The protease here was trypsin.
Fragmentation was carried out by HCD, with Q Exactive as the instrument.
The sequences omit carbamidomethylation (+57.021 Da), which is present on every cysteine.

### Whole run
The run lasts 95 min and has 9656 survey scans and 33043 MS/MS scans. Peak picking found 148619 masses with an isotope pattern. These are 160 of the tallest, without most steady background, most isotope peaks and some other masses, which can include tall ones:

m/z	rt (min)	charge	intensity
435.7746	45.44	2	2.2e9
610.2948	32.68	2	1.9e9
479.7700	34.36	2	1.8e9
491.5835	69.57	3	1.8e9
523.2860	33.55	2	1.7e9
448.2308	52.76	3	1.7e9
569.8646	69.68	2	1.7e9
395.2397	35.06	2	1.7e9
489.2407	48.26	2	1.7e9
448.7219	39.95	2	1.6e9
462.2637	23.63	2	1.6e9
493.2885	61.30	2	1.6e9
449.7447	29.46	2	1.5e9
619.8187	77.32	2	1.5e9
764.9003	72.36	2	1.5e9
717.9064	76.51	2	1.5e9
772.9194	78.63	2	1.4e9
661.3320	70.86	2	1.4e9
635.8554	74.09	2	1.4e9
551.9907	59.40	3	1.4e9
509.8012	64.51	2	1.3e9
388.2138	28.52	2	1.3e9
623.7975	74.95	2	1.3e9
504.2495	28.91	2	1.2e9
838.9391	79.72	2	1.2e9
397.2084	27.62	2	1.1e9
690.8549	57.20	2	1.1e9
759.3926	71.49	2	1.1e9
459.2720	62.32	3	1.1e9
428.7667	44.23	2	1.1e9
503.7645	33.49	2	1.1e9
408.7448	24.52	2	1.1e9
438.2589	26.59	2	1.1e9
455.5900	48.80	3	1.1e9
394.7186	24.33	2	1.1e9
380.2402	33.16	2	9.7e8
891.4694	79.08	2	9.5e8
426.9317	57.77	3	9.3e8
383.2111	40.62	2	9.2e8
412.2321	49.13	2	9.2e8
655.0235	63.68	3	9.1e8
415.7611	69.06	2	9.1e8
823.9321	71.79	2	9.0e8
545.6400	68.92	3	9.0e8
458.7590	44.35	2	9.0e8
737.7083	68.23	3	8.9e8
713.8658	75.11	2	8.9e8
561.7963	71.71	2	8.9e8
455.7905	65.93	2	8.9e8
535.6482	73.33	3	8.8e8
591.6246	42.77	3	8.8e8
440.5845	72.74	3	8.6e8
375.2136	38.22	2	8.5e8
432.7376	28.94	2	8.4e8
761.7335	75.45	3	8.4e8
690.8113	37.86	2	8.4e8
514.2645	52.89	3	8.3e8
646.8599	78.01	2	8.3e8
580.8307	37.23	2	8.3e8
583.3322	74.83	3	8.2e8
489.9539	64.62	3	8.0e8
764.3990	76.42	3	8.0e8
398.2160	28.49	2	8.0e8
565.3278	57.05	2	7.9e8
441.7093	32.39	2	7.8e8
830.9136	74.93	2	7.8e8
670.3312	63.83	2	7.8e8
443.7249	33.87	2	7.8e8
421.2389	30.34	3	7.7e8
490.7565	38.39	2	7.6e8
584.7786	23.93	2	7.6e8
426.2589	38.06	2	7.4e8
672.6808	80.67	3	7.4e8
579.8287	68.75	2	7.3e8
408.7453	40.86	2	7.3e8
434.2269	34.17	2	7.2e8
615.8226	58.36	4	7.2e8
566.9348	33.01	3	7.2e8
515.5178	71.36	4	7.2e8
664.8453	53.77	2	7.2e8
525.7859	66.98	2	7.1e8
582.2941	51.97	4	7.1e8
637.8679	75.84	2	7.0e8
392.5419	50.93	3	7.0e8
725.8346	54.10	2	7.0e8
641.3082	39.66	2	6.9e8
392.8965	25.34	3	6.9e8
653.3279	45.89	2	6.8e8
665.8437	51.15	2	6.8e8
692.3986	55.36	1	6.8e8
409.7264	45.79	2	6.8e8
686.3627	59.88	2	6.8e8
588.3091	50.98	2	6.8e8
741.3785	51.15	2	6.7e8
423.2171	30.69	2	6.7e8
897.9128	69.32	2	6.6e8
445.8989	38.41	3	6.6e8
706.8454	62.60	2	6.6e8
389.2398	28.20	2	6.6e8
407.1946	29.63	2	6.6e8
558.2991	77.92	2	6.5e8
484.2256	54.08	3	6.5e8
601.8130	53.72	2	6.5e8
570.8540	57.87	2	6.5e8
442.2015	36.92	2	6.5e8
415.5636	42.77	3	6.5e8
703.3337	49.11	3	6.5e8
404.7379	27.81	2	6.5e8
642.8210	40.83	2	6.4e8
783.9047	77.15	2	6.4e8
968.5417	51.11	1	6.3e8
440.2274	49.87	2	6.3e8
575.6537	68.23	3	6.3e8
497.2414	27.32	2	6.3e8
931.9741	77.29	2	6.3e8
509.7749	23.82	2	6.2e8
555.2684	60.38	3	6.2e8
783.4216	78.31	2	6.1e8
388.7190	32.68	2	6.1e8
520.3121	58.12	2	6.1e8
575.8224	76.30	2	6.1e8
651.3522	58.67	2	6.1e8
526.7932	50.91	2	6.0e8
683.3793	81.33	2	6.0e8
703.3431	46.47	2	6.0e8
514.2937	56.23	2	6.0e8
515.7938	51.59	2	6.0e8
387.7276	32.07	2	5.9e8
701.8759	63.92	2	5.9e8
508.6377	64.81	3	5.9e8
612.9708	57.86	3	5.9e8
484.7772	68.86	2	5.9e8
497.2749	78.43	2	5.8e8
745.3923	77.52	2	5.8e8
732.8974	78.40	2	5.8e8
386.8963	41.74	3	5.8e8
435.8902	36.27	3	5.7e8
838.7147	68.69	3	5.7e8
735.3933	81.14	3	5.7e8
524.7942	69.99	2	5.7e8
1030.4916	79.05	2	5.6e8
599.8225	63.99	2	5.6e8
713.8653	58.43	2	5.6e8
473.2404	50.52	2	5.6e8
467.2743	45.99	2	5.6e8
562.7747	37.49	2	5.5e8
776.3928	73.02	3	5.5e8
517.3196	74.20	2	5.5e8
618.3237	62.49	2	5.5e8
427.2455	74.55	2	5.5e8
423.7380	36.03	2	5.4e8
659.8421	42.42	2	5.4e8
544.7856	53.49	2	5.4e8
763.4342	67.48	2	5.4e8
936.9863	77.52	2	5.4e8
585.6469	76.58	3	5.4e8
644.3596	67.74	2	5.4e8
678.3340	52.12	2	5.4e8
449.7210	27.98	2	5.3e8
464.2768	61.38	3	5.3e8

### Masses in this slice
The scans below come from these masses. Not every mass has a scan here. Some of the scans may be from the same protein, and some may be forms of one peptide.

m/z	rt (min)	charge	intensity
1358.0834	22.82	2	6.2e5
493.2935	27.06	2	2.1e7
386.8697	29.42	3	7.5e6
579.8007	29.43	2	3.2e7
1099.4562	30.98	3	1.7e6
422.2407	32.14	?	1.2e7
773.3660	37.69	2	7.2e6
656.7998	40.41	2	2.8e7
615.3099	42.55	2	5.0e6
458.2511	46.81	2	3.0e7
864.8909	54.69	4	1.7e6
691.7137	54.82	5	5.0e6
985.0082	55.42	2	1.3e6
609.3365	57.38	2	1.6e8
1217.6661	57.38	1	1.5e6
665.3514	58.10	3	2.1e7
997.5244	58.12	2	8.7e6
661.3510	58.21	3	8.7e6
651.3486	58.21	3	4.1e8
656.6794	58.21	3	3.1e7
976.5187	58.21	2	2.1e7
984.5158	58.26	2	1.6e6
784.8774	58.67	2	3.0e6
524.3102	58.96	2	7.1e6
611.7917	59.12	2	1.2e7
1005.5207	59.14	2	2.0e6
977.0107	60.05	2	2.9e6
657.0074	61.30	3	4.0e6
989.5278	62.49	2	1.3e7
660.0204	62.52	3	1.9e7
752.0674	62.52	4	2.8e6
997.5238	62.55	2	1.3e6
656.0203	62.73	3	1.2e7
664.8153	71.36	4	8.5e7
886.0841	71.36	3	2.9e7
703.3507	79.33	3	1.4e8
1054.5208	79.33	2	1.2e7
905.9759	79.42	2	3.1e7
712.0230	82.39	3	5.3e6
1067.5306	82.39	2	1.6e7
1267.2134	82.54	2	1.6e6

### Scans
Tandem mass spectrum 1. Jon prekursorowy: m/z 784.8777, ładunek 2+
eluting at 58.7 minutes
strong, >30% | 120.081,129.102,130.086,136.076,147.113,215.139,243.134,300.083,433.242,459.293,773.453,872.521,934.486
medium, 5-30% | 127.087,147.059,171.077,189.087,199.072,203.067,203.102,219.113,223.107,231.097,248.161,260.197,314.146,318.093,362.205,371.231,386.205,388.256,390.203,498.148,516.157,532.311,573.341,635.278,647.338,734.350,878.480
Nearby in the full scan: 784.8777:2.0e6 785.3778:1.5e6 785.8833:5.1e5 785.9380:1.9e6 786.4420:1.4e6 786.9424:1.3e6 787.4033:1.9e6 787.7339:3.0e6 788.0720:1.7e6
Identified fragments: y1-H2O (129.102) | y7 (773.453) | imm(Y) (136.076) | y1 (147.113) | y1-NH3 (130.086) | y8 (872.521) | y4 (459.293) | internal SDN(deam)-H2O (300.083) | y2 (260.197) | y5 (573.341) | internal SDN(deam) (318.093) | y3-NH3 (371.231) | internal SLNA (386.205) | b2-H2O (199.072) | internal NAQ (314.146) | y3 (388.256) | a2 (189.087) | b5-H2O (516.157)
Potential peptides:
  ESDN(deam)SYVSLNAQLK: fairly high, 90%

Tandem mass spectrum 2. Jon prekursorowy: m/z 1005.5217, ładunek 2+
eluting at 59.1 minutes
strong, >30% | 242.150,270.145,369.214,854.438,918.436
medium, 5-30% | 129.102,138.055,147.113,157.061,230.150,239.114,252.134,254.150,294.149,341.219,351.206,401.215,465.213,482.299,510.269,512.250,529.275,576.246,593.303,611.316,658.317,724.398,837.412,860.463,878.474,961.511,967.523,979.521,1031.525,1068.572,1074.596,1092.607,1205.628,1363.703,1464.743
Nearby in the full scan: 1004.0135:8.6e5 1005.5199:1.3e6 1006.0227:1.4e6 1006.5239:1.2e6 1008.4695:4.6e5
Identified fragments: b3 (270.145) | b4 (369.214) | y8-CH4SO (854.438) | a3 (242.150) | y8 (918.436) | y4-CH4SO (401.215) | b11-H2O (1074.596) | b10 (979.521) | b3-H2O (252.134) | a4 (341.219) | y1-H2O (129.102) | y2 (294.149) | y9-CH4SO (967.523) | b10-H2O (961.511) | y10-CH4SO (1068.572) | y4 (465.213) | y6-CH4SO (658.317) | b5 (482.299) | b11 (1092.607) | y11-CH4SO (1205.628) | y14-CH4SO (1464.743) | y13-CH4SO (1363.703) | b2 (157.061) | y5-CH4SO (529.275) | y2-CH4SO (230.150) | internal TH (239.114) | y9 (1031.525) | b4-H2O (351.206) | b9 (878.474) | y1 (147.113) | b9-H2O (860.463) | y5-NH3 (576.246)
Potential peptides:
  (ac)-GGIVLTGTHTLPVEQGNM(ox)K: fairly high, 85%

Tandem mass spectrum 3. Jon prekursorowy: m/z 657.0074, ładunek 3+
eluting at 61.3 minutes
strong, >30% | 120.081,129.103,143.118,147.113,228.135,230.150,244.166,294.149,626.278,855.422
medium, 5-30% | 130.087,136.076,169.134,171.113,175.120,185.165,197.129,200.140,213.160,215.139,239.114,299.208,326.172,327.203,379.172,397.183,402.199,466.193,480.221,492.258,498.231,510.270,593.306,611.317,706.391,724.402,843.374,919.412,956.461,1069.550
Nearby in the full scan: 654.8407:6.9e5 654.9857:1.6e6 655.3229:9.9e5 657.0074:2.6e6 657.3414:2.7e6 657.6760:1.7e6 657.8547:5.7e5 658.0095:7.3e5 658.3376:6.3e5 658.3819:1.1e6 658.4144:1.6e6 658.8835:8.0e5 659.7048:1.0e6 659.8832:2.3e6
Identified fragments: b3 (228.135) | y2 (294.149) | y1-H2O (129.103) | y2-CH4SO (230.150) | y1 (147.113) | y8-CH4SO (855.422) | internal PVEQGN(deam) (626.278) | y1-NH3 (130.087) | y8 (919.412) | b4 (327.203) | a4 (299.208) | a3 (200.140) | y4-CH4SO (402.199) | y10-CH4SO (1069.550) | internal TGTH (397.183) | internal PVE (326.172) | y4 (466.193)
Potential peptides:
  GGIVLTGTHTLPVEQGN(deam)M(ox)K: fairly high, 85%

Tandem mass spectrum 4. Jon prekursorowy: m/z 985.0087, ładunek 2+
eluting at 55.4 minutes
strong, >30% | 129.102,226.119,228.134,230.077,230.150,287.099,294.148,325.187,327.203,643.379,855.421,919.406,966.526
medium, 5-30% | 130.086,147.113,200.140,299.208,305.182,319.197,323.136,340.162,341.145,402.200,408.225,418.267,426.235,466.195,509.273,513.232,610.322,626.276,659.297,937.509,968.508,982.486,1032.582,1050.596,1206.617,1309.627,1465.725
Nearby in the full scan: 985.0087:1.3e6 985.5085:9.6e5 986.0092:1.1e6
The same neutral mass as scan 3, in a different charge state, but 6 min earlier. Shared peaks include that scan's b3, b4, y1, y2 and y4.
Identified fragments: b3 (228.134) | y8-CH4SO (855.421) | b4 (327.203) | y2 (294.148) | y1-H2O (129.102) | y2-CH4SO (230.150) | a4 (299.208) | y1 (147.113) | b11 (1050.596) | b10 (937.509) | b11-H2O (1032.582) | internal THT (340.162) | y4 (466.195) | y9-CH4SO (968.508) | internal PVEQGN(deam) (626.276) | y4-CH4SO (402.200) | y11-CH4SO (1206.617) | y14-CH4SO (1465.725) | y6-CH4SO (659.297) | a3 (200.140) | y1-NH3 (130.086)
Potential peptides:
  GGIVLTGTHTLPVEQGN(deam)M(ox)K: fairly high, 90%

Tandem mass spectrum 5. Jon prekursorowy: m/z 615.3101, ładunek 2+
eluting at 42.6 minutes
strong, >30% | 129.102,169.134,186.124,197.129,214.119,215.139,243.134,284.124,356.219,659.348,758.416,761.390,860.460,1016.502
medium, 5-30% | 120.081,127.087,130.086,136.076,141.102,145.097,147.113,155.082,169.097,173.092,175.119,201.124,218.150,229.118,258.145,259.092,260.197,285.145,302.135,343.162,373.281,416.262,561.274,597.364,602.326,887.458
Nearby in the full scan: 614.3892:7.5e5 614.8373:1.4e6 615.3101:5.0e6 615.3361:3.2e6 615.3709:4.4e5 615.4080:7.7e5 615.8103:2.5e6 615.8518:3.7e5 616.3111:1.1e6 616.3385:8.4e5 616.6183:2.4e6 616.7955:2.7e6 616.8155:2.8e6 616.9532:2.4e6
Identified fragments: a2 (186.124) | y7 (659.348) | y10 (1016.502) | y8 (758.416) | b2 (214.119) | y9 (887.458) | y1 (175.119) | y4 (416.262) | b3 (343.162) | y6 (602.326)
Potential peptides:
  NVEEVGGEALGR: high, 99%

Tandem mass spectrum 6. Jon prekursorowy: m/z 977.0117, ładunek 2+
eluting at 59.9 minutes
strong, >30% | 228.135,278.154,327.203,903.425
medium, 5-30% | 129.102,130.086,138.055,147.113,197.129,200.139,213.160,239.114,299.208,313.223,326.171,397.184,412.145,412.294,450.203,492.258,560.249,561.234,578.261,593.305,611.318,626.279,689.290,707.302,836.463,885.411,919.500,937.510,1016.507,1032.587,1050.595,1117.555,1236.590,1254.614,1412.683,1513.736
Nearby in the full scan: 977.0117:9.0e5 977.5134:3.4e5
Compared with scan 3, this peptide measures about 15.99 Da lighter. Recurring here: scan 3's b3, b4 and y1. Moved by the same mass: that scan's y2 to 278.154, y4 to 450.203, y8 to 903.425.
Identified fragments: y8 (903.425) | b3 (228.135) | y2 (278.154) | b4 (327.203) | y1-H2O (129.102) | y1 (147.113) | a4 (299.208) | internal PVEQGN(deam) (626.279) | y4 (450.203) | y9 (1016.507) | y10 (1117.555) | y6 (707.302) | y5 (578.261) | b10 (937.510) | y5-NH3 (561.234) | b11 (1050.595) | y11 (1254.614) | y1-NH3 (130.086) | y13 (1412.683) | b11-H2O (1032.587) | y14 (1513.736) | a3 (200.139) | internal TH (239.114) | b10-H2O (919.500) | internal PVE (326.171) | internal TGTH (397.184) | y8-H2O (885.411) | internal PV (197.129) | internal IV (213.160) | y6-H2O (689.290) | b9 (836.463)
Potential peptides:
  GGIVLTGTHTLPVEQGN(deam)MK: high, 99%

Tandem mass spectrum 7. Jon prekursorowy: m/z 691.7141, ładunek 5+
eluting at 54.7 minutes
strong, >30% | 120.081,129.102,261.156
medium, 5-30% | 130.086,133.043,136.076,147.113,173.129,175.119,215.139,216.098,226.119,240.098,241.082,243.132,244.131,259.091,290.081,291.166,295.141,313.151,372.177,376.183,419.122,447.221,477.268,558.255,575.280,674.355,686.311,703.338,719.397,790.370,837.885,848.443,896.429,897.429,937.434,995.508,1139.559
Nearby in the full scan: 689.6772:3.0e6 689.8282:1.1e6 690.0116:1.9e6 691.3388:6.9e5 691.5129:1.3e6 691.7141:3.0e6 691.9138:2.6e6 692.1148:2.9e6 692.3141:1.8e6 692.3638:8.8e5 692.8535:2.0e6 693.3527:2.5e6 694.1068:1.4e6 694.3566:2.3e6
Identified fragments: imm(F) (120.081) | y1-H2O (129.102) | y2 (261.156) | internal PQ (226.119) | imm(Y) (136.076) | y4 (447.221) | y7 (790.370) | y5 (575.280) | internal EE-H2O (241.082) | imm(C(cam)) (133.043) | y1 (147.113) | y5-NH3 (558.255) | y6-NH3 (686.311) | internal CE (290.081) | internal CEE (419.122) | internal QS (216.098) | internal EE (259.091) | y3 (376.183) | internal PQS (313.151) | y2-NH3 (244.131) | y1-NH3 (130.086) | internal PQS-H2O (295.141) | y6 (703.338) | y8 (937.434)
Potential peptides:
  KYLQYGSMCHNKYPQSICEEFSQQADNK via the M+1 peak: fairly high, 85%

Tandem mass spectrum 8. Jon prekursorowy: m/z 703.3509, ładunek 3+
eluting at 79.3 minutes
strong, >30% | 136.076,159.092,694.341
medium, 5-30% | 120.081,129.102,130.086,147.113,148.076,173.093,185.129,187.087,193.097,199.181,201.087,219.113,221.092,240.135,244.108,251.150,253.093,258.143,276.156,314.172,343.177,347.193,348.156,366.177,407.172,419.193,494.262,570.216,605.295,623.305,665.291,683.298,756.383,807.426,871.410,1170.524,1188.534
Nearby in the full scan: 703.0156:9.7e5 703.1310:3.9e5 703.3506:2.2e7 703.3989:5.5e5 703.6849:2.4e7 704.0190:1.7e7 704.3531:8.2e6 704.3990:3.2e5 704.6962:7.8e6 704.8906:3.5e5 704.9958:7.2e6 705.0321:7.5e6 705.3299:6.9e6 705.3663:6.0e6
Identified fragments: imm(Y) (136.076) | imm(W) (159.092) | y6 (694.341) | y4 (494.262) | internal AEF (348.156) | y3 (347.193) | internal AE (201.087) | imm(F) (120.081) | y2-H2O (258.143) | y7 (807.426) | y2 (276.156) | y1 (147.113) | y5 (623.305) | internal HD (253.093) | internal GW (244.108) | y1-H2O (129.102) | b10 (1188.534) | b3 (407.172) | internal FA (219.113) | internal LH (251.150) | internal AEFA (419.193) | y1-NH3 (130.086) | b2 (221.092) | a2 (193.097) | internal LHD (366.177) | b10-H2O (1170.524) | internal GWV (343.177) | internal IA (185.129) | b6 (756.383) | b7 (871.410) | y5-H2O (605.295) | internal IAE (314.172) | internal AE-CO (173.093)
Potential peptides:
  YGWVLHDTSELIAEFAEK: high, 99%

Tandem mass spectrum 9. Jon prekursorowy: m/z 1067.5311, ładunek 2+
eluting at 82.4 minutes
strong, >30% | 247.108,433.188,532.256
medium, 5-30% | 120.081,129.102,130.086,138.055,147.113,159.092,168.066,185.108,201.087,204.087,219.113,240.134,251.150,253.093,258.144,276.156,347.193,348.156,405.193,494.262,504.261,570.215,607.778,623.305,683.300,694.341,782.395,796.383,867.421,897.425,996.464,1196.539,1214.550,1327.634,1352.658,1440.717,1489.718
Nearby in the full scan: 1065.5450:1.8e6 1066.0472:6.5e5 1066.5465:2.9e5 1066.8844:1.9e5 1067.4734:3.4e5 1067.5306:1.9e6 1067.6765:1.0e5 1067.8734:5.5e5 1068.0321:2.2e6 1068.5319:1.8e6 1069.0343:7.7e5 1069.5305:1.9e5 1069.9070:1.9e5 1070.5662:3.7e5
Against scan 8, this peptide measures about 26.02 Da heavier. Recurring here: scan 8's y1, y2, y3, y4, y5 and y6. Moved by the same mass: that scan's b2 to 247.108, b3 to 433.188, b6 to 782.395, b7 to 897.425, b10 to 1214.550.
Identified fragments: b3 (433.188) | b2 (247.108) | b4 (532.256) | imm(W) (159.092) | b10 (1214.550) | b11 (1327.634) | y4 (494.262) | y2-H2O (258.144) | imm(F) (120.081) | y3 (347.193) | y1 (147.113) | y6 (694.341) | y1-H2O (129.102) | a2 (219.113) | y2 (276.156) | internal HD (253.093) | internal AE (201.087) | a3 (405.193) | y1-NH3 (130.086) | internal AEF (348.156) | b7 (897.425) | y13 (1489.718) | b10^2 (607.778) | y5 (623.305) | y12 (1352.658) | internal LH (251.150) | b6 (782.395) | b10-H2O (1196.539) | a4 (504.261) | b12 (1440.717)
Potential peptides:
  (+26)-YGWVLHDTSELIAEFAEK: fairly high, 90%

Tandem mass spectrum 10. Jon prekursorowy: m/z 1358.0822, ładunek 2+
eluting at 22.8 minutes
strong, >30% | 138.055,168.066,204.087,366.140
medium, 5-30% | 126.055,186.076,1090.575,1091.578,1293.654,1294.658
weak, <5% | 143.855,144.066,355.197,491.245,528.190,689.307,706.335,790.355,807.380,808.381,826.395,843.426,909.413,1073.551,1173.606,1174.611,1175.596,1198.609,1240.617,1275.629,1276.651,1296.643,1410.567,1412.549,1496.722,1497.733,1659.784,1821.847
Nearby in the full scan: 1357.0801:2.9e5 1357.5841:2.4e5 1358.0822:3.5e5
Identified fragments: HexNAc fragment oxonium (138.055) | HexNAc-2H2O oxonium (168.066) | HexNAc oxonium (204.087) | HexHexNAc oxonium (366.140) | Y1 13C (1294.658) | HexNAc-H2O oxonium (186.076) | Y1 (1293.654) | Y0 13C (1091.578) | Y0 (1090.575) | HexNAc fragment oxonium (144.066) | b8 (843.426) | Y2 13C (1497.733) | y4 (491.245) | y7-NH3 (790.355) | y7 13C (808.381) | y6 (706.335) | Y2 (1496.722) | y6-NH3 (689.307) | y7 (807.380) | Hex2HexNAc oxonium (528.190) | b8-NH3 (826.395)
Potential peptides:
  ALVTSQN(HexNAc4Hex5)ETK via the M+2 peak: fairly high, 90%

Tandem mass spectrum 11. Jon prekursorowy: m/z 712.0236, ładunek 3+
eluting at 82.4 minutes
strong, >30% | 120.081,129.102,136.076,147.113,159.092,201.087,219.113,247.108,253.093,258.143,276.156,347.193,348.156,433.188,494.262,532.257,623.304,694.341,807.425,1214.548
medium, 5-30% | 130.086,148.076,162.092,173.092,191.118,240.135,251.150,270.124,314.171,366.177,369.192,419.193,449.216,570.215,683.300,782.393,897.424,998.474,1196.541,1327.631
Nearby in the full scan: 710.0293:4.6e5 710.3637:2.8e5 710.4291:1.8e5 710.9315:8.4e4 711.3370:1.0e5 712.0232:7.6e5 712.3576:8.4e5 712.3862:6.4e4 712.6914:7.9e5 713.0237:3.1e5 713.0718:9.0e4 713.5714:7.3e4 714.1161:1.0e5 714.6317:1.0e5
Same neutral mass as scan 9, at another charge and at about the same time. Recurring here: scan 9's b10, b11, y1, y2, y3, y4, y5 and y6.
Identified fragments: b2 (247.108) | a2 (219.113) | y6 (694.341) | imm(Y) (136.076) | b3 (433.188) | y4 (494.262) | imm(F) (120.081) | b4 (532.257) | internal AEF (348.156) | imm(W) (159.092) | internal AE (201.087) | y2-H2O (258.143) | y1 (147.113) | y3 (347.193) | y7 (807.425) | internal HD (253.093) | y1-H2O (129.102) | b10 (1214.548) | y2 (276.156) | y5 (623.304) | a1 (162.092) | y1-NH3 (130.086) | b10-H2O (1196.541) | internal AEFA (419.193) | b7 (897.424) | internal LH (251.150) | b11 (1327.631) | b7^2 (449.216) | b6 (782.393) | internal LHD (366.177) | b8 (998.474) | internal AE-CO (173.092) | internal IAE (314.171)
Potential peptides:
  (+26)-YGWVLHDTSELIAEFAEK: fairly high, 90%

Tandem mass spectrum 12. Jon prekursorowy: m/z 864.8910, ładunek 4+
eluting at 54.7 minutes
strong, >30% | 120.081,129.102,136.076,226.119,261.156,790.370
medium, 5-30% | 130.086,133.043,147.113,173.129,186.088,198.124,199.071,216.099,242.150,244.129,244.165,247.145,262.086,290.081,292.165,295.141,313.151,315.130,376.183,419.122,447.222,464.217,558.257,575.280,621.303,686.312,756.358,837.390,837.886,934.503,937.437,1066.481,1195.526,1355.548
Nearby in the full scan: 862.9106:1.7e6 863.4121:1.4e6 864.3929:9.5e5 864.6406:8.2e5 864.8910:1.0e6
Identified fragments: y1-H2O (129.102) | imm(Y) (136.076) | internal PQ (226.119) | y2 (261.156) | y7 (790.370) | imm(F) (120.081) | y8 (937.437) | y4 (447.222) | imm(C(cam)) (133.043) | internal PQS (313.151) | y1 (147.113) | internal CEE (419.122) | internal CE (290.081) | y3 (376.183) | internal PQS-H2O (295.141) | y5 (575.280) | y11 (1355.548) | internal QS (216.099) | y9 (1066.481) | y6-NH3 (686.312) | internal PQ-CO (198.124) | y5-NH3 (558.257) | y10 (1195.526) | internal LQ (242.150) | b13^2 13C (837.886) | y1-NH3 (130.086) | b2 (292.165) | y2-NH3 (244.129) | internal CE-CO (262.086) | internal QAD (315.130) | b13^2 (837.390)
Potential peptides:
  KYLQYGSMCHNKYPQSICEEFSQQADNK via the M+3 peak: fairly high, 85%

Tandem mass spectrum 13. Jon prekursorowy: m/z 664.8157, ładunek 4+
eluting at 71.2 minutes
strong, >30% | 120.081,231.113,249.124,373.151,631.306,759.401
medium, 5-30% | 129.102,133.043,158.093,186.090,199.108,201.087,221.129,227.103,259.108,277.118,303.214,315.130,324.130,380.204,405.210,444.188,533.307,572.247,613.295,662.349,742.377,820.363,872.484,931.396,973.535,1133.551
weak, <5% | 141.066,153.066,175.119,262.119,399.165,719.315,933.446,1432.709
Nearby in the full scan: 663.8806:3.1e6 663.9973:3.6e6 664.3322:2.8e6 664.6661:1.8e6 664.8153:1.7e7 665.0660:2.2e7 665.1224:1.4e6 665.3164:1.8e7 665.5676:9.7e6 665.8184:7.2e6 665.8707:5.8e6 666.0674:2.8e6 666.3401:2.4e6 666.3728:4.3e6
Identified fragments: y6 (759.401) | imm(F) (120.081) | a2 (249.124) | b3-H2O (373.151) | y6^2 (380.204) | y4 (533.307) | b2-H2O (259.108) | y5 (662.349) | imm(C(cam)) (133.043) | b4-H2O (444.188) | y6-NH3 (742.377) | y2 (303.214) | internal PE (227.103) | y1-H2O (129.102) | internal PE-CO (199.108) | y8 (973.535) | internal PETER (613.295) | b2 (277.118) | y7 (872.484) | internal AE (201.087) | internal NAE (315.130) | internal HAD (324.130) | y12 (1432.709) | internal FN (262.119)
Potential peptides:
  EFNAETFTFHADICTLPETERK: fairly high, 90%

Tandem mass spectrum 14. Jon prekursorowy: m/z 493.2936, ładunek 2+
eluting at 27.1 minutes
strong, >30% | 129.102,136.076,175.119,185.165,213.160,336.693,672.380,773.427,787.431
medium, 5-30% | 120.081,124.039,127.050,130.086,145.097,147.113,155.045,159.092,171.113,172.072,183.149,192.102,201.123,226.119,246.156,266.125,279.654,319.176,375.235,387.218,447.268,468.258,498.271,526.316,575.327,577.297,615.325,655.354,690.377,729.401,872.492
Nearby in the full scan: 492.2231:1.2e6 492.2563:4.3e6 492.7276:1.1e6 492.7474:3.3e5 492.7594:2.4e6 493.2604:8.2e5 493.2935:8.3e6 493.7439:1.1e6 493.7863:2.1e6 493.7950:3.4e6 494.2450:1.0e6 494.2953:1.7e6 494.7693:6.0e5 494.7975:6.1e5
Identified fragments: y6 (672.380) | a2 (185.165) | y7 (773.427) | y6^2 (336.693) | b2 (213.160) | y1 (175.119) | y4 (447.268) | y5 (575.327) | y8 (872.492) | internal PQ (226.119) | internal VT (201.123) | y6-NH3 (655.354) | y7^2 (387.218) | y5-NH3^2 (279.654) | internal PQSGK (498.271)
Potential peptides:
  IVTPQSGKR: high, 99%

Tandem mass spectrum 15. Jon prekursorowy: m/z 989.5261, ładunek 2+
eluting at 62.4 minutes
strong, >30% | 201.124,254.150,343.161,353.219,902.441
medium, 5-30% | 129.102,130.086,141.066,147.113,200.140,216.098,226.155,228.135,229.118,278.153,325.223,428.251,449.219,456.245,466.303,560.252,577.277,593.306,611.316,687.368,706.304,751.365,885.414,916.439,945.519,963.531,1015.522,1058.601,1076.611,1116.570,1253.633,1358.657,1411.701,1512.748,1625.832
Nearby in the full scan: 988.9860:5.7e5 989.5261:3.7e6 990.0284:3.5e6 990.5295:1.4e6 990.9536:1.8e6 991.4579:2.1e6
Identified fragments: b3 (254.150) | b4 (353.219) | y8 (902.441) | internal VE-CO (201.124) | a4 (325.223) | internal VE (229.118) | y9 (1015.522) | y4 (449.219) | a3 (226.155) | b5 (466.303) | y10 (1116.570) | y1 (147.113) | y1-H2O (129.102) | y14 (1512.748) | b11-H2O (1058.601) | y11 (1253.633) | b10 (963.531) | y2 (278.153) | y13 (1411.701) | y5 (577.277) | y5-NH3 (560.252) | b11 (1076.611) | y8-NH3 (885.414) | b10-H2O (945.519) | b2 (141.066) | y15 (1625.832) | y1-NH3 (130.086)
Potential peptides:
  (+26)-GGIVLTGTHTLPVEQGNMK: fairly high, 90%

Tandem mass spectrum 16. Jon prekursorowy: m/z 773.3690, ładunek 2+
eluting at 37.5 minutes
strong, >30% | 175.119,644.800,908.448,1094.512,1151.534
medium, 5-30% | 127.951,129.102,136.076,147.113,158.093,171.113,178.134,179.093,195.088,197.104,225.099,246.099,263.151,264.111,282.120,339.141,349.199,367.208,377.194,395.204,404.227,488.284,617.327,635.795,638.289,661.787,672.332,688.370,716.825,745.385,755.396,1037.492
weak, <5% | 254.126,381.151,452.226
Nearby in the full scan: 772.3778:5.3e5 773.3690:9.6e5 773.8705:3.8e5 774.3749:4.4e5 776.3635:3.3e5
Identified fragments: y11 (1151.534) | y1 (175.119) | y10 (1094.512) | y12^2 (644.800) | y8 (908.448) | y7 (745.385) | a4 (367.208) | y4 (488.284) | internal HG (195.088) | internal SH (225.099) | internal GSH (282.120) | internal SH-CO (197.104) | y9 (1037.492) | y14^2 (716.825) | y12-H2O^2 (635.795) | internal GSH-H2O (264.111) | b4 (395.204) | y1-NH3 (158.093) | imm(Y) (136.076) | y5 (617.327) | b2 (171.113) | b7 (638.289) | internal GSHG (339.141) | b4-H2O (377.194) | b5 (452.226) | internal HGGE (381.151)
Potential peptides:
  IGSHGGEYGAEALER: high, 99%

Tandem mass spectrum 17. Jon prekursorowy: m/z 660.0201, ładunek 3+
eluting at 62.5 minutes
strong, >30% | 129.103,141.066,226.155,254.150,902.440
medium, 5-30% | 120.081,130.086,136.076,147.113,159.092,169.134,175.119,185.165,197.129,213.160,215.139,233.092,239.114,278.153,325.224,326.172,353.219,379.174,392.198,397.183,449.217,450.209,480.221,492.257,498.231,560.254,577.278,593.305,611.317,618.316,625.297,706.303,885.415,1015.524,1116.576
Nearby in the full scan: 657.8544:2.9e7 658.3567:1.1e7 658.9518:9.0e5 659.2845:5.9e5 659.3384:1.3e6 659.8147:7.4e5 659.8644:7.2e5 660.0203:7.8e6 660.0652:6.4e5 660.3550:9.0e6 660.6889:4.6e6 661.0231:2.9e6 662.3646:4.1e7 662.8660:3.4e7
Same neutral mass as scan 15, at another charge and at about the same time. The peaks in common include scan 15's b4, y1, y2, y4, y5, y8, y9 and y10.
Identified fragments: b3 (254.150) | y8 (902.440) | b2 (141.066) | y1-H2O (129.103) | a3 (226.155) | b4 (353.219) | y1 (147.113) | internal IV-CO (185.165) | y4 (449.217) | internal PV-CO (169.134) | internal PV (197.129) | y10 (1116.576) | a4 (325.224) | internal TH (239.114) | y9 (1015.524) | internal IV (213.160) | internal LT (215.139) | y2 (278.153) | y5 (577.278) | y1-NH3 (130.086) | y5-NH3 (560.254) | y11-H2O^2 (618.316) | internal TGTH (397.183) | y8-NH3 (885.415) | y3 (392.198) | internal PVE (326.172) | internal PVEQGN (625.297)
Potential peptides:
  (+26)-GGIVLTGTHTLPVEQGNMK: fairly high, 90%

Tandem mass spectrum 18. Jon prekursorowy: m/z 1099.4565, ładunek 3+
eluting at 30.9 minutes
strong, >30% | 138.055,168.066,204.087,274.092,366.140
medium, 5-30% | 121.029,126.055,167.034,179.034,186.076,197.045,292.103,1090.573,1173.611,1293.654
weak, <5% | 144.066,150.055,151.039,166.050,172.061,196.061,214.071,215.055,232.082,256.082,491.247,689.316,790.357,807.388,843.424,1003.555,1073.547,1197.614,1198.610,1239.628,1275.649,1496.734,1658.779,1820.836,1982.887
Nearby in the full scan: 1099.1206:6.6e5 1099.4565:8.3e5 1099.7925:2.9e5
Identified fragments: HexNAc fragment oxonium (138.055) | HexNAc oxonium (204.087) | HexNAc-2H2O oxonium (168.066) | NeuAc-H2O oxonium (274.092) | HexHexNAc oxonium (366.140) | Y1 (1293.654) | HexNAc-H2O oxonium (186.076) | Y0 (1090.573) | NeuAc oxonium (292.103) | HexNAc fragment oxonium (144.066) | Y4 (1820.836) | Y2 (1496.734) | Y3 (1658.779) | b8 (843.424) | Y5 (1982.887) | y6-NH3 (689.316) | y7 (807.388) | y4 (491.247) | y7-NH3 (790.357)
Potential peptides:
  ALVTSQN(HexNAc4Hex5NeuAc2)ETK via the M+1 peak: fairly high, 90%

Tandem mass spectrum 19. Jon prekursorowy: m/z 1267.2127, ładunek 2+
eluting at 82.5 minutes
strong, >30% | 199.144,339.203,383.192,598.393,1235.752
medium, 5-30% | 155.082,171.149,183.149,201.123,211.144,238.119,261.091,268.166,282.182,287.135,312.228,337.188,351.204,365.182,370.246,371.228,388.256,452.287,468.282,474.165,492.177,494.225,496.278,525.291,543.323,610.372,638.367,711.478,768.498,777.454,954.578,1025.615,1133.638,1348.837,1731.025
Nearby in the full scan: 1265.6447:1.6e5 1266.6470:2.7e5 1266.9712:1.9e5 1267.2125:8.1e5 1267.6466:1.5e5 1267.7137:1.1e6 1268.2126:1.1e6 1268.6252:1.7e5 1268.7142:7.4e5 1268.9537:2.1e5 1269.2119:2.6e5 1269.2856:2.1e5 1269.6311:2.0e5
Identified fragments: y5 (598.393) | internal PLQ (339.203) | b2 (199.144) | internal PGLD (383.192) | y11 (1235.752) | y7 (768.498) | y8 (954.578) | a2 (171.149) | y16 (1731.025) | internal LPLQ (452.287) | internal PGLDL (496.278) | internal PLAWGL (638.367) | internal LP (211.144) | internal PLA (282.182) | b5-H2O (468.282) | y9 (1025.615) | y3 (388.256) | internal LP-CO (183.149) | y3-NH3 (371.228) | y12 (1348.837) | y6 (711.478) | b3 (312.228) | internal PGL (268.166) | internal LS (201.123) | internal ME (261.091) | y3-H2O (370.246) | internal PG (155.082)
Potential peptides:
  VVLSSGMEPGLDLPLAWGLPLQLK: high, 99%

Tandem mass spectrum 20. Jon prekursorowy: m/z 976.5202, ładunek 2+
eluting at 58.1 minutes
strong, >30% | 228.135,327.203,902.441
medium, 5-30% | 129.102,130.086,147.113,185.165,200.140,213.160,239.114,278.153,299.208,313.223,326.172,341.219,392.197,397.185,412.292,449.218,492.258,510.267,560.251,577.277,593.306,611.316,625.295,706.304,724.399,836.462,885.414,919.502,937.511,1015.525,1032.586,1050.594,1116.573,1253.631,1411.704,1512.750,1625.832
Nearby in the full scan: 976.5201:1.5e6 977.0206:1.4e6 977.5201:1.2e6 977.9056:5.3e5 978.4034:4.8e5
Against scan 6, the neutral mass is about 0.98 Da lighter. The peaks in common include that scan's b3, b4, b9, b10, b11, y1 and y2. Shifted by that mass: that scan's y4 to 449.218, y5 to 577.277, y8 to 902.441, y9 to 1015.525, y10 to 1116.573.
Identified fragments: y8 (902.441) | b3 (228.135) | b4 (327.203) | y4 (449.218) | a4 (299.208) | y9 (1015.525) | y10 (1116.573) | b11 (1050.594) | y5 (577.277) | y2 (278.153) | y1-H2O (129.102) | y1 (147.113) | b11-H2O (1032.586) | b10 (937.511) | y14 (1512.750) | y8-NH3 (885.414) | y11 (1253.631) | y5-NH3 (560.251) | y13 (1411.704) | y17^2 (919.502) | a3 (200.140) | internal TH (239.114) | y3 (392.197) | y1-NH3 (130.086) | b9 (836.462) | internal PVEQGN (625.295) | y15 (1625.832) | internal TGTH (397.185) | internal PVE (326.172) | internal IV-CO (185.165) | internal IV (213.160)
Potential peptides:
  GGIVLTGTHTLPVEQGNMK: high, 99%

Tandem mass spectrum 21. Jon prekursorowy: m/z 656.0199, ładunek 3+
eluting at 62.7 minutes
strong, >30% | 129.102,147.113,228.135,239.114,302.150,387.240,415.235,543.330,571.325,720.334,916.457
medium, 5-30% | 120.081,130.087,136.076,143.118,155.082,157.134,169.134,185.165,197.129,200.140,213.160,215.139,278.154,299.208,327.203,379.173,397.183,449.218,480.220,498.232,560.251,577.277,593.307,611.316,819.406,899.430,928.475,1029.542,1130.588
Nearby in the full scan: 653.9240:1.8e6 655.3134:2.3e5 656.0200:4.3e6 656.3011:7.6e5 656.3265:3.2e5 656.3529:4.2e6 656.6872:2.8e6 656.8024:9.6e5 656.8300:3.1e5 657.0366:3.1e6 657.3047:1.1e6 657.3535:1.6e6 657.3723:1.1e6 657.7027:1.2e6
Relative to scan 20, this peptide measures about 14.01 Da heavier. Shared peaks include that scan's b3, b4, y1, y2, y4 and y5. Moved by the same mass: scan 20's y8 to 916.457, y9 to 1029.542, y10 to 1130.588.
Identified fragments: b3 (228.135) | y8 (916.457) | y1-H2O (129.102) | y1 (147.113) | y6 (720.334) | y4 (449.218) | b4 (327.203) | a3 (200.140) | y1-NH3 (130.087) | a4 (299.208) | internal TGTH (397.183) | y2 (278.154) | y9 (1029.542) | y5-NH3 (560.251) | y10 (1130.588) | y5 (577.277) | y7 (819.406) | y8-NH3 (899.430)
Potential peptides:
  GGIVLTGTHTLPVE(me)QGNMK: fairly high, 90%

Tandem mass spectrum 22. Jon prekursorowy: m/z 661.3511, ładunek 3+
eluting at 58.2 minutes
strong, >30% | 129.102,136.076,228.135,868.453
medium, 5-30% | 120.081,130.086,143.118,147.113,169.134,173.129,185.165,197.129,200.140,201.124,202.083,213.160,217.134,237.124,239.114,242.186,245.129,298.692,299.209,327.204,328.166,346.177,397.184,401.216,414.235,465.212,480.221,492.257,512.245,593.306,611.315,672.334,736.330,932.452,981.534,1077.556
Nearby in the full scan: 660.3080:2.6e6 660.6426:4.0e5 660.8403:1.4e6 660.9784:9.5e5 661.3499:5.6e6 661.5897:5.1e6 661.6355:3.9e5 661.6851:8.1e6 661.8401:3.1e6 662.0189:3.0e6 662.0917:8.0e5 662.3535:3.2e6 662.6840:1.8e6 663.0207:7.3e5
Identified fragments: b3 (228.135) | y1-H2O (129.102) | y8-CH4SO (868.453) | y8 (932.452) | y1 (147.113) | b4 (327.204) | y4-CH4SO (401.216) | y4 (465.212) | a3 (200.140) | y6-CH4SO (672.334) | y1-NH3 (130.086) | a4 (299.209) | internal TGTH (397.184) | y6 (736.330) | y9-CH4SO (981.534)
Potential peptides:
  GGIVLTGTHTLPVE(me)QGNM(ox)K: low, 40%

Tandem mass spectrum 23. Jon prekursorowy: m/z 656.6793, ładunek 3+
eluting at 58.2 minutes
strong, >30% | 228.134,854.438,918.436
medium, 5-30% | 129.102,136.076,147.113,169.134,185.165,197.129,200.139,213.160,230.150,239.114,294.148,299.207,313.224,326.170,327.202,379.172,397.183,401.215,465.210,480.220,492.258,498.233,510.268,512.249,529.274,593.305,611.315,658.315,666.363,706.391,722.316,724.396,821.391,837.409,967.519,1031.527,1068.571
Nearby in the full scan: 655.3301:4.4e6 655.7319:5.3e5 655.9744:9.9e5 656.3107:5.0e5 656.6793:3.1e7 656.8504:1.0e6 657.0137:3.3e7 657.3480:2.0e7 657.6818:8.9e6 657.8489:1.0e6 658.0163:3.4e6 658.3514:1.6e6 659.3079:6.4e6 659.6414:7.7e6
Relative to scan 3, the neutral mass is about 0.98 Da lighter. Shared peaks include that scan's b3, b4, y1 and y2. Shifted by that mass: that scan's y4 to 465.210, y8 to 918.436.
Identified fragments: b3 (228.134) | y8-CH4SO (854.438) | y8 (918.436) | b4 (327.202) | y1-H2O (129.102) | y4-CH4SO (401.215) | a4 (299.207) | internal TGTH (397.183) | a3 (200.139) | y6-CH4SO (658.315) | y4 (465.210) | y9-CH4SO (967.519) | y6 (722.316) | y2 (294.148) | y1 (147.113) | y5-CH4SO (529.274) | y10-CH4SO (1068.571) | y9 (1031.527) | y2-CH4SO (230.150) | y7 (821.391) | internal PVE (326.170)
Potential peptides:
  GGIVLTGTHTLPVEQGNM(ox)K: high, 99%

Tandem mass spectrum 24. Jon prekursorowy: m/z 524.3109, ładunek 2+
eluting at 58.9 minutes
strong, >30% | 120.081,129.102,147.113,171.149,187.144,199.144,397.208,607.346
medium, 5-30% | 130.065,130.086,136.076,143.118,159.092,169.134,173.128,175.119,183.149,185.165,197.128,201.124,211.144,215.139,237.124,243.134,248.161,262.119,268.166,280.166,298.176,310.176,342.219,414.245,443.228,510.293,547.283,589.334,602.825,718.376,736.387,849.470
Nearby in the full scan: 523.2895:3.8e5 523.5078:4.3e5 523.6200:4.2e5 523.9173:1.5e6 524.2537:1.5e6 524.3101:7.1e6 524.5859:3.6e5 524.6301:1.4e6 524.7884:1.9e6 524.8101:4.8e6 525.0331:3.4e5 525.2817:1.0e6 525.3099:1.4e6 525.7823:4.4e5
Identified fragments: a2 (171.149) | y5 (607.346) | y1-H2O (129.102) | y3 (397.208) | b2 (199.144) | y1 (147.113) | internal PLS (298.176) | imm(Y) (136.076) | internal LE-CO (215.139) | y1-NH3 (130.086) | internal PL (211.144) | y7 (849.470) | internal PL-CO (183.149) | y2 (310.176) | internal LS (201.124) | internal PLS-H2O (280.166) | internal LE (243.134) | y6-H2O (718.376) | y4 (510.293) | y5-H2O (589.334) | y6 (736.387) | internal LS-CO (173.128)
Potential peptides:
  VVLEPLSYK: high, 99%

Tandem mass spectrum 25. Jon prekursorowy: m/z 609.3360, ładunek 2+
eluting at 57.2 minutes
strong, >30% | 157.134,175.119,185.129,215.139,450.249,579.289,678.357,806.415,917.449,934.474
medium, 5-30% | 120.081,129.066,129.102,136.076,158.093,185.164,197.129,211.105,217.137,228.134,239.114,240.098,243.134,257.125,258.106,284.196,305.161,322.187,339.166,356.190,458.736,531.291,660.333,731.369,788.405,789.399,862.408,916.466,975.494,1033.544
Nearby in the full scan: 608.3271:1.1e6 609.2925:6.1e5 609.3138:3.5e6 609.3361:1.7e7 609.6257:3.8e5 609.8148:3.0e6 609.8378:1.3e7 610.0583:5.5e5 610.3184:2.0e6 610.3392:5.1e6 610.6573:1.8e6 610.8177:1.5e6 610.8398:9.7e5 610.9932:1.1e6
Identified fragments: a2 (157.134) | b2 (185.129) | y7 (934.474) | y1 (175.119) | y6 (806.415) | y5 (678.357) | y4 (579.289) | y7-NH3 (917.449) | y3 (450.249) | internal VQ (228.134) | y8 (1033.544) | y7-H2O^2 (458.736) | internal EQ-H2O (240.098) | y2 (322.187) | y6-H2O (788.405) | imm(F) (120.081) | y2-NH3 (305.161) | y1-NH3 (158.093) | y7-H2O (916.466) | internal QQ (257.125) | internal VQQ (356.190) | internal EQ (258.106) | b3 (284.196)
Potential peptides:
  ALVQQVEQFR: high, 99%

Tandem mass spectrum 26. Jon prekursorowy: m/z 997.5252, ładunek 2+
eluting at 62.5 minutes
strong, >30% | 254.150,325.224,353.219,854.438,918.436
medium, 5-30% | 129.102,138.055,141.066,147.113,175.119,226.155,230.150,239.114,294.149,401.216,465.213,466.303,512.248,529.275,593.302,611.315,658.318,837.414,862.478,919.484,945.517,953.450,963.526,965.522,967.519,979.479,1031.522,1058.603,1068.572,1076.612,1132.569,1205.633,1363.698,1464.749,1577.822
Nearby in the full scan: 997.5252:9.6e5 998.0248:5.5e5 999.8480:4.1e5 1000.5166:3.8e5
Compared with scan 17, the neutral mass is about 16.00 Da heavier. The peaks in common include that scan's b2, b3, b4 and y1. Shifted by that mass: that scan's y2 to 294.149, y4 to 465.213, y8 to 918.436, y9 to 1031.522, y10 to 1132.569.
Identified fragments: b3 (254.150) | b4 (353.219) | y8-CH4SO (854.438) | a4 (325.224) | y8 (918.436) | a3 (226.155) | y1-H2O (129.102) | b5 (466.303) | y4-CH4SO (401.216) | b10 (963.526) | b11-H2O (1058.603) | b10-H2O (945.517) | y14-CH4SO (1464.749) | b11 (1076.612) | y9-CH4SO (967.519) | y10-CH4SO (1068.572) | y4 (465.213) | y13-CH4SO (1363.698) | y11-CH4SO (1205.633) | y6-CH4SO (658.318) | y2 (294.149) | b2 (141.066) | parent-CH4SO^2 (965.522) | y5-CH4SO (529.275) | y1 (147.113) | y2-CH4SO (230.150) | b9 (862.478) | y10 (1132.569) | internal TH (239.114) | y9 (1031.522) | y15-CH4SO (1577.822)
Potential peptides:
  (+26)-GGIVLTGTHTLPVEQGNM(ox)K: fairly high, 90%

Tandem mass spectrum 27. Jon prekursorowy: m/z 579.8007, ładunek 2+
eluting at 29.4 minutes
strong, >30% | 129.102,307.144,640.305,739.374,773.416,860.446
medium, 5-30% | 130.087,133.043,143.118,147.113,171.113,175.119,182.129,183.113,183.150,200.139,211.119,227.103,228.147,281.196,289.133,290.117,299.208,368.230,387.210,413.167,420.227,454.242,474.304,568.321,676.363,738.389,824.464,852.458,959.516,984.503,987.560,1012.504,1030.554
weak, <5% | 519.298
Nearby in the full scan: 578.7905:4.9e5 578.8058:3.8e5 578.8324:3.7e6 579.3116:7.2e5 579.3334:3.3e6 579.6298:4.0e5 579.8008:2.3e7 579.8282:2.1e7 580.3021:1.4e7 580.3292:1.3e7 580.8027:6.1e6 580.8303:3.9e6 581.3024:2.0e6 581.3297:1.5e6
Identified fragments: b6 (640.305) | y1-H2O (129.102) | b7 (739.374) | y2 (307.144) | b2-NH3 (211.119) | a8 (824.464) | imm(C(cam)) (133.043) | b8 (852.458) | y1 (147.113) | y1-NH3 (130.087) | internal PEAD (413.167) | y2-H2O (289.133) | b2 (228.147) | y2-NH3 (290.117) | y3 (420.227) | b4 (454.242) | internal PE (227.103) | y4 (519.298)
Potential peptides:
  ARPEADVLCK: high, 99%

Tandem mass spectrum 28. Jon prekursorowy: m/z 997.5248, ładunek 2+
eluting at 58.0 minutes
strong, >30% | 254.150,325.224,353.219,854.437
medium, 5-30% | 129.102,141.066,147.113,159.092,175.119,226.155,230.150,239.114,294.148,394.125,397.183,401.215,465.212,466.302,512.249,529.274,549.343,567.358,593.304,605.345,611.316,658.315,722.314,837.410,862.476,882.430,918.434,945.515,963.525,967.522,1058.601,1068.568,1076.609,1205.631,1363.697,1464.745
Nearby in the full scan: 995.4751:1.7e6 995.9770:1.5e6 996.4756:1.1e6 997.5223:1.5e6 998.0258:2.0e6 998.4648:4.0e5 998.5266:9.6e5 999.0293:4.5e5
Same precursor as scan 26, but 5 min earlier. The peaks in common include scan 26's b5, b9, b10, b11, y1, y2, y4 and y8.
Identified fragments: b3 (254.150) | b4 (353.219) | y8-CH4SO (854.437) | a4 (325.224) | y8 (918.434) | a3 (226.155) | b5 (466.302) | y4-CH4SO (401.215) | b10 (963.525) | b11-H2O (1058.601) | y1-H2O (129.102) | y2 (294.148) | b10-H2O (945.515) | y14-CH4SO (1464.745) | b2 (141.066) | b11 (1076.609) | y10-CH4SO (1068.568) | y6-CH4SO (658.315) | y5-CH4SO (529.274) | y9-CH4SO (967.522) | y4 (465.212) | y2-CH4SO (230.150) | y13-CH4SO (1363.697) | internal TH (239.114) | y11-CH4SO (1205.631) | y1 (147.113) | b9 (862.476) | b6-H2O (549.343) | internal TGTH (397.183) | y6 (722.314)
Potential peptides:
  (+26)-GGIVLTGTHTLPVEQGNM(ox)K: fairly high, 90%

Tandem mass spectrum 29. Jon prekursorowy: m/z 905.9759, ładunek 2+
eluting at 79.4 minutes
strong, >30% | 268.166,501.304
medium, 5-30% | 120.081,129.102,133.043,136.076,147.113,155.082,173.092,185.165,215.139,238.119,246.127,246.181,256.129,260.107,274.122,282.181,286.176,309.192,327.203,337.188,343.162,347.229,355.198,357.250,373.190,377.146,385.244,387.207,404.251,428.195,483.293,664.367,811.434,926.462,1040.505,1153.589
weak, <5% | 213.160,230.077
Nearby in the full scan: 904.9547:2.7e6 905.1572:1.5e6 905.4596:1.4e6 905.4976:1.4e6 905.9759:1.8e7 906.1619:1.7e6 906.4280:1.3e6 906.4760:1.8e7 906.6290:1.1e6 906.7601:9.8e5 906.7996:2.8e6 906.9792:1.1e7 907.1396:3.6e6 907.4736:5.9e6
Identified fragments: y5 (501.304) | b3-H2O (268.166) | y5-H2O (483.293) | internal CL-CO (246.127) | y6 (664.367) | internal PGTV (355.198) | internal CL (274.122) | internal PGT (256.129) | internal NDF (377.146) | b3 (286.176) | internal LVC (373.190) | b2-H2O (155.082) | y9 (1040.505) | internal LV-CO (185.165) | imm(F) (120.081) | internal VC (260.107) | internal PGT-H2O (238.119) | b2 (173.092) | y1-H2O (129.102) | y1 (147.113) | y7 (811.434) | imm(Y) (136.076) | imm(C(cam)) (133.043) | internal CLI (387.207) | y2 (246.181) | y10 (1153.589) | b4 (385.244) | internal TL (215.139) | a4 (357.250) | y4 (404.251) | internal IND (343.162) | y3 (347.229) | y8 (926.462) | internal LV (213.160) | internal ND (230.077)
Potential peptides:
  ATLVCLINDFYPGTVK: high, 99%

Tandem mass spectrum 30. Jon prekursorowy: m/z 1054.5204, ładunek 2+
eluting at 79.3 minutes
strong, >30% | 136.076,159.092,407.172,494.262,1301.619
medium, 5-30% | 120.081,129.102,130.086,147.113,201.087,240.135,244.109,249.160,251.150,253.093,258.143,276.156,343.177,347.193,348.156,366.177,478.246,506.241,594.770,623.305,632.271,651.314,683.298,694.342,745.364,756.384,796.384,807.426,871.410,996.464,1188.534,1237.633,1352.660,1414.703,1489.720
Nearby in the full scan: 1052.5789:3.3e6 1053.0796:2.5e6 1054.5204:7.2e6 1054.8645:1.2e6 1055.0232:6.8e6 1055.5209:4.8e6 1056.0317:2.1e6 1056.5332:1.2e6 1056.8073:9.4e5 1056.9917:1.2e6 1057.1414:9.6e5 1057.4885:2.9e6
The same neutral mass as scan 8, at another charge and at about the same time. Shared peaks include that scan's b10, y1, y2, y3, y4, y5, y6 and y7.
Identified fragments: imm(W) (159.092) | b3 (407.172) | y4 (494.262) | b11 (1301.619) | imm(Y) (136.076) | imm(F) (120.081) | y6 (694.342) | y1-H2O (129.102) | y3 (347.193) | b10 (1188.534) | y1 (147.113) | y2-H2O (258.143) | internal AE (201.087) | internal HD (253.093) | y2 (276.156) | y1-NH3 (130.086) | b4 (506.241) | y13 (1489.720) | internal GW (244.109) | y5 (623.305) | internal AEF (348.156) | y12 (1352.660) | internal LH (251.150) | b6 (756.384) | b11^2 (651.314) | internal GWV (343.177) | a4 (478.246) | y13^2 (745.364) | b7 (871.410) | b12 (1414.703) | b10^2 (594.770) | y7 (807.426) | y11 (1237.633) | internal LHD (366.177)
Potential peptides:
  YGWVLHDTSELIAEFAEK: high, 99%

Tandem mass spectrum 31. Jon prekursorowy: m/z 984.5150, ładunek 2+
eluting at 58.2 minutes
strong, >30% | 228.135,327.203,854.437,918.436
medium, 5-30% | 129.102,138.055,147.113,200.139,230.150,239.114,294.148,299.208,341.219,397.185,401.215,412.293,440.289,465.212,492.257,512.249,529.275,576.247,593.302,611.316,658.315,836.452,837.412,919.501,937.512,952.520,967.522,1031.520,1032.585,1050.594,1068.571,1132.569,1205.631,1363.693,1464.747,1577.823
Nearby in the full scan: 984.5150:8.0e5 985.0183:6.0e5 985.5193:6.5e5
Same neutral mass as scan 23, at another charge and at about the same time. The peaks in common include scan 23's b3, b4, y1, y2, y4, y8 and y9.
Identified fragments: b3 (228.135) | y8-CH4SO (854.437) | b4 (327.203) | y8 (918.436) | a4 (299.208) | b11 (1050.594) | b10 (937.512) | b11-H2O (1032.585) | y4-CH4SO (401.215) | y1-H2O (129.102) | y9-CH4SO (967.522) | y14-CH4SO (1464.747) | y13-CH4SO (1363.693) | y11-CH4SO (1205.631) | b10-H2O (919.501) | y10-CH4SO (1068.571) | y4 (465.212) | y6-CH4SO (658.315) | y1 (147.113) | y2 (294.148) | parent-CH4SO^2 (952.520) | a3 (200.139) | y5-CH4SO (529.275) | a5 (412.293) | y2-CH4SO (230.150) | internal TH (239.114) | y15-CH4SO (1577.823) | y10 (1132.569) | y5-NH3 (576.247) | b5 (440.289) | internal TGTH (397.185) | y9 (1031.520)
Potential peptides:
  GGIVLTGTHTLPVEQGNM(ox)K: high, 99%

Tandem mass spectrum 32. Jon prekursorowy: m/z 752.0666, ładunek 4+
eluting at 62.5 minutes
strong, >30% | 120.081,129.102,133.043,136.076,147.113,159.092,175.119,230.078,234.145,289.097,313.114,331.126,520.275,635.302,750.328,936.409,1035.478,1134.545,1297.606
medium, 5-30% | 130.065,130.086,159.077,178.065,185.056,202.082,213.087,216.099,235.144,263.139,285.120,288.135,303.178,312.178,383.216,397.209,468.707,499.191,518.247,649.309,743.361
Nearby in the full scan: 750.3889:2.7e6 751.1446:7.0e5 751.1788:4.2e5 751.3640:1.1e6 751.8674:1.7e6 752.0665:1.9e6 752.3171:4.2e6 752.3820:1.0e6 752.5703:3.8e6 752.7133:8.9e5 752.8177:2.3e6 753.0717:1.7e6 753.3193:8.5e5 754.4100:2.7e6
Identified fragments: y7 (936.409) | y4 (520.275) | y8 (1035.478) | imm(Y) (136.076) | imm(C(cam)) (133.043) | b2 (230.078) | imm(W) (159.092) | y1 (175.119) | y5 (635.302) | y9 (1134.545) | b3 (331.126) | y6 (750.328) | y10 (1297.606) | b3-H2O (313.114) | internal CQ (289.097) | internal VY-CO (235.144) | internal VY (263.139) | a2 (202.082) | b4-H2O (499.191) | y3 (383.216) | y2 (312.178) | internal NT (216.099) | y8^2 (518.247) | internal TW (288.135) | y10^2 (649.309) | y7^2 (468.707) | internal SA (159.077)
Potential peptides:
  DNTWENSACQGDSGSVYVVWDDHAHR: fairly high, 90%

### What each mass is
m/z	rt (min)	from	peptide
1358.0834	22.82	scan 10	ALVTSQN(HexNAc4Hex5)ETK via the M+2 peak
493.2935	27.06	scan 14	IVTPQSGKR
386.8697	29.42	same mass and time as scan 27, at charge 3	ARPEADVLCK
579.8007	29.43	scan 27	ARPEADVLCK
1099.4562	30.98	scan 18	ALVTSQN(HexNAc4Hex5NeuAc2)ETK via the M+1 peak
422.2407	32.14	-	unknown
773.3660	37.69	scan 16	IGSHGGEYGAEALER
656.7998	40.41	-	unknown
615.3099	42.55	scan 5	NVEEVGGEALGR
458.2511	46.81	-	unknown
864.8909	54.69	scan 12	KYLQYGSMCHNKYPQSICEEFSQQADNK via the M+3 peak
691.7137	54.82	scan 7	KYLQYGSMCHNKYPQSICEEFSQQADNK via the M+1 peak
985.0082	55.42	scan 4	GGIVLTGTHTLPVEQGN(deam)M(ox)K
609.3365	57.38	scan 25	ALVQQVEQFR
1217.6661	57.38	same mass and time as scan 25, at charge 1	ALVQQVEQFR
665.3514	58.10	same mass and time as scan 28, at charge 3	(+26)-GGIVLTGTHTLPVEQGNM(ox)K
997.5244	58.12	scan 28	(+26)-GGIVLTGTHTLPVEQGNM(ox)K
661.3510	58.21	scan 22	GGIVLTGTHTLPVE(me)QGNM(ox)K (only a guess)
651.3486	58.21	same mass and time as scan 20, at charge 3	GGIVLTGTHTLPVEQGNMK
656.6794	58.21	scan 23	GGIVLTGTHTLPVEQGNM(ox)K
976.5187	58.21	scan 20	GGIVLTGTHTLPVEQGNMK
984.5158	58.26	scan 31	GGIVLTGTHTLPVEQGNM(ox)K
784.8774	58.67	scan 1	ESDN(deam)SYVSLNAQLK
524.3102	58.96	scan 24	VVLEPLSYK
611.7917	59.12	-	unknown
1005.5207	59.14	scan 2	(ac)-GGIVLTGTHTLPVEQGNM(ox)K
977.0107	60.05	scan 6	GGIVLTGTHTLPVEQGN(deam)MK
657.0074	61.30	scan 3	GGIVLTGTHTLPVEQGN(deam)M(ox)K
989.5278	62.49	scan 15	(+26)-GGIVLTGTHTLPVEQGNMK
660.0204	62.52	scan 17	(+26)-GGIVLTGTHTLPVEQGNMK
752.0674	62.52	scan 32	DNTWENSACQGDSGSVYVVWDDHAHR
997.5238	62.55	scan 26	(+26)-GGIVLTGTHTLPVEQGNM(ox)K
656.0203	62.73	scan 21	GGIVLTGTHTLPVE(me)QGNMK
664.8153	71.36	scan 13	EFNAETFTFHADICTLPETERK
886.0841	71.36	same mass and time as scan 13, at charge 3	EFNAETFTFHADICTLPETERK
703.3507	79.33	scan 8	YGWVLHDTSELIAEFAEK
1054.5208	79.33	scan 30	YGWVLHDTSELIAEFAEK
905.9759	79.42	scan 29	ATLVCLINDFYPGTVK
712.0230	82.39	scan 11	(+26)-YGWVLHDTSELIAEFAEK
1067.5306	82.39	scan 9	(+26)-YGWVLHDTSELIAEFAEK
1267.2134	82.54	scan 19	VVLSSGMEPGLDLPLAWGLPLQLK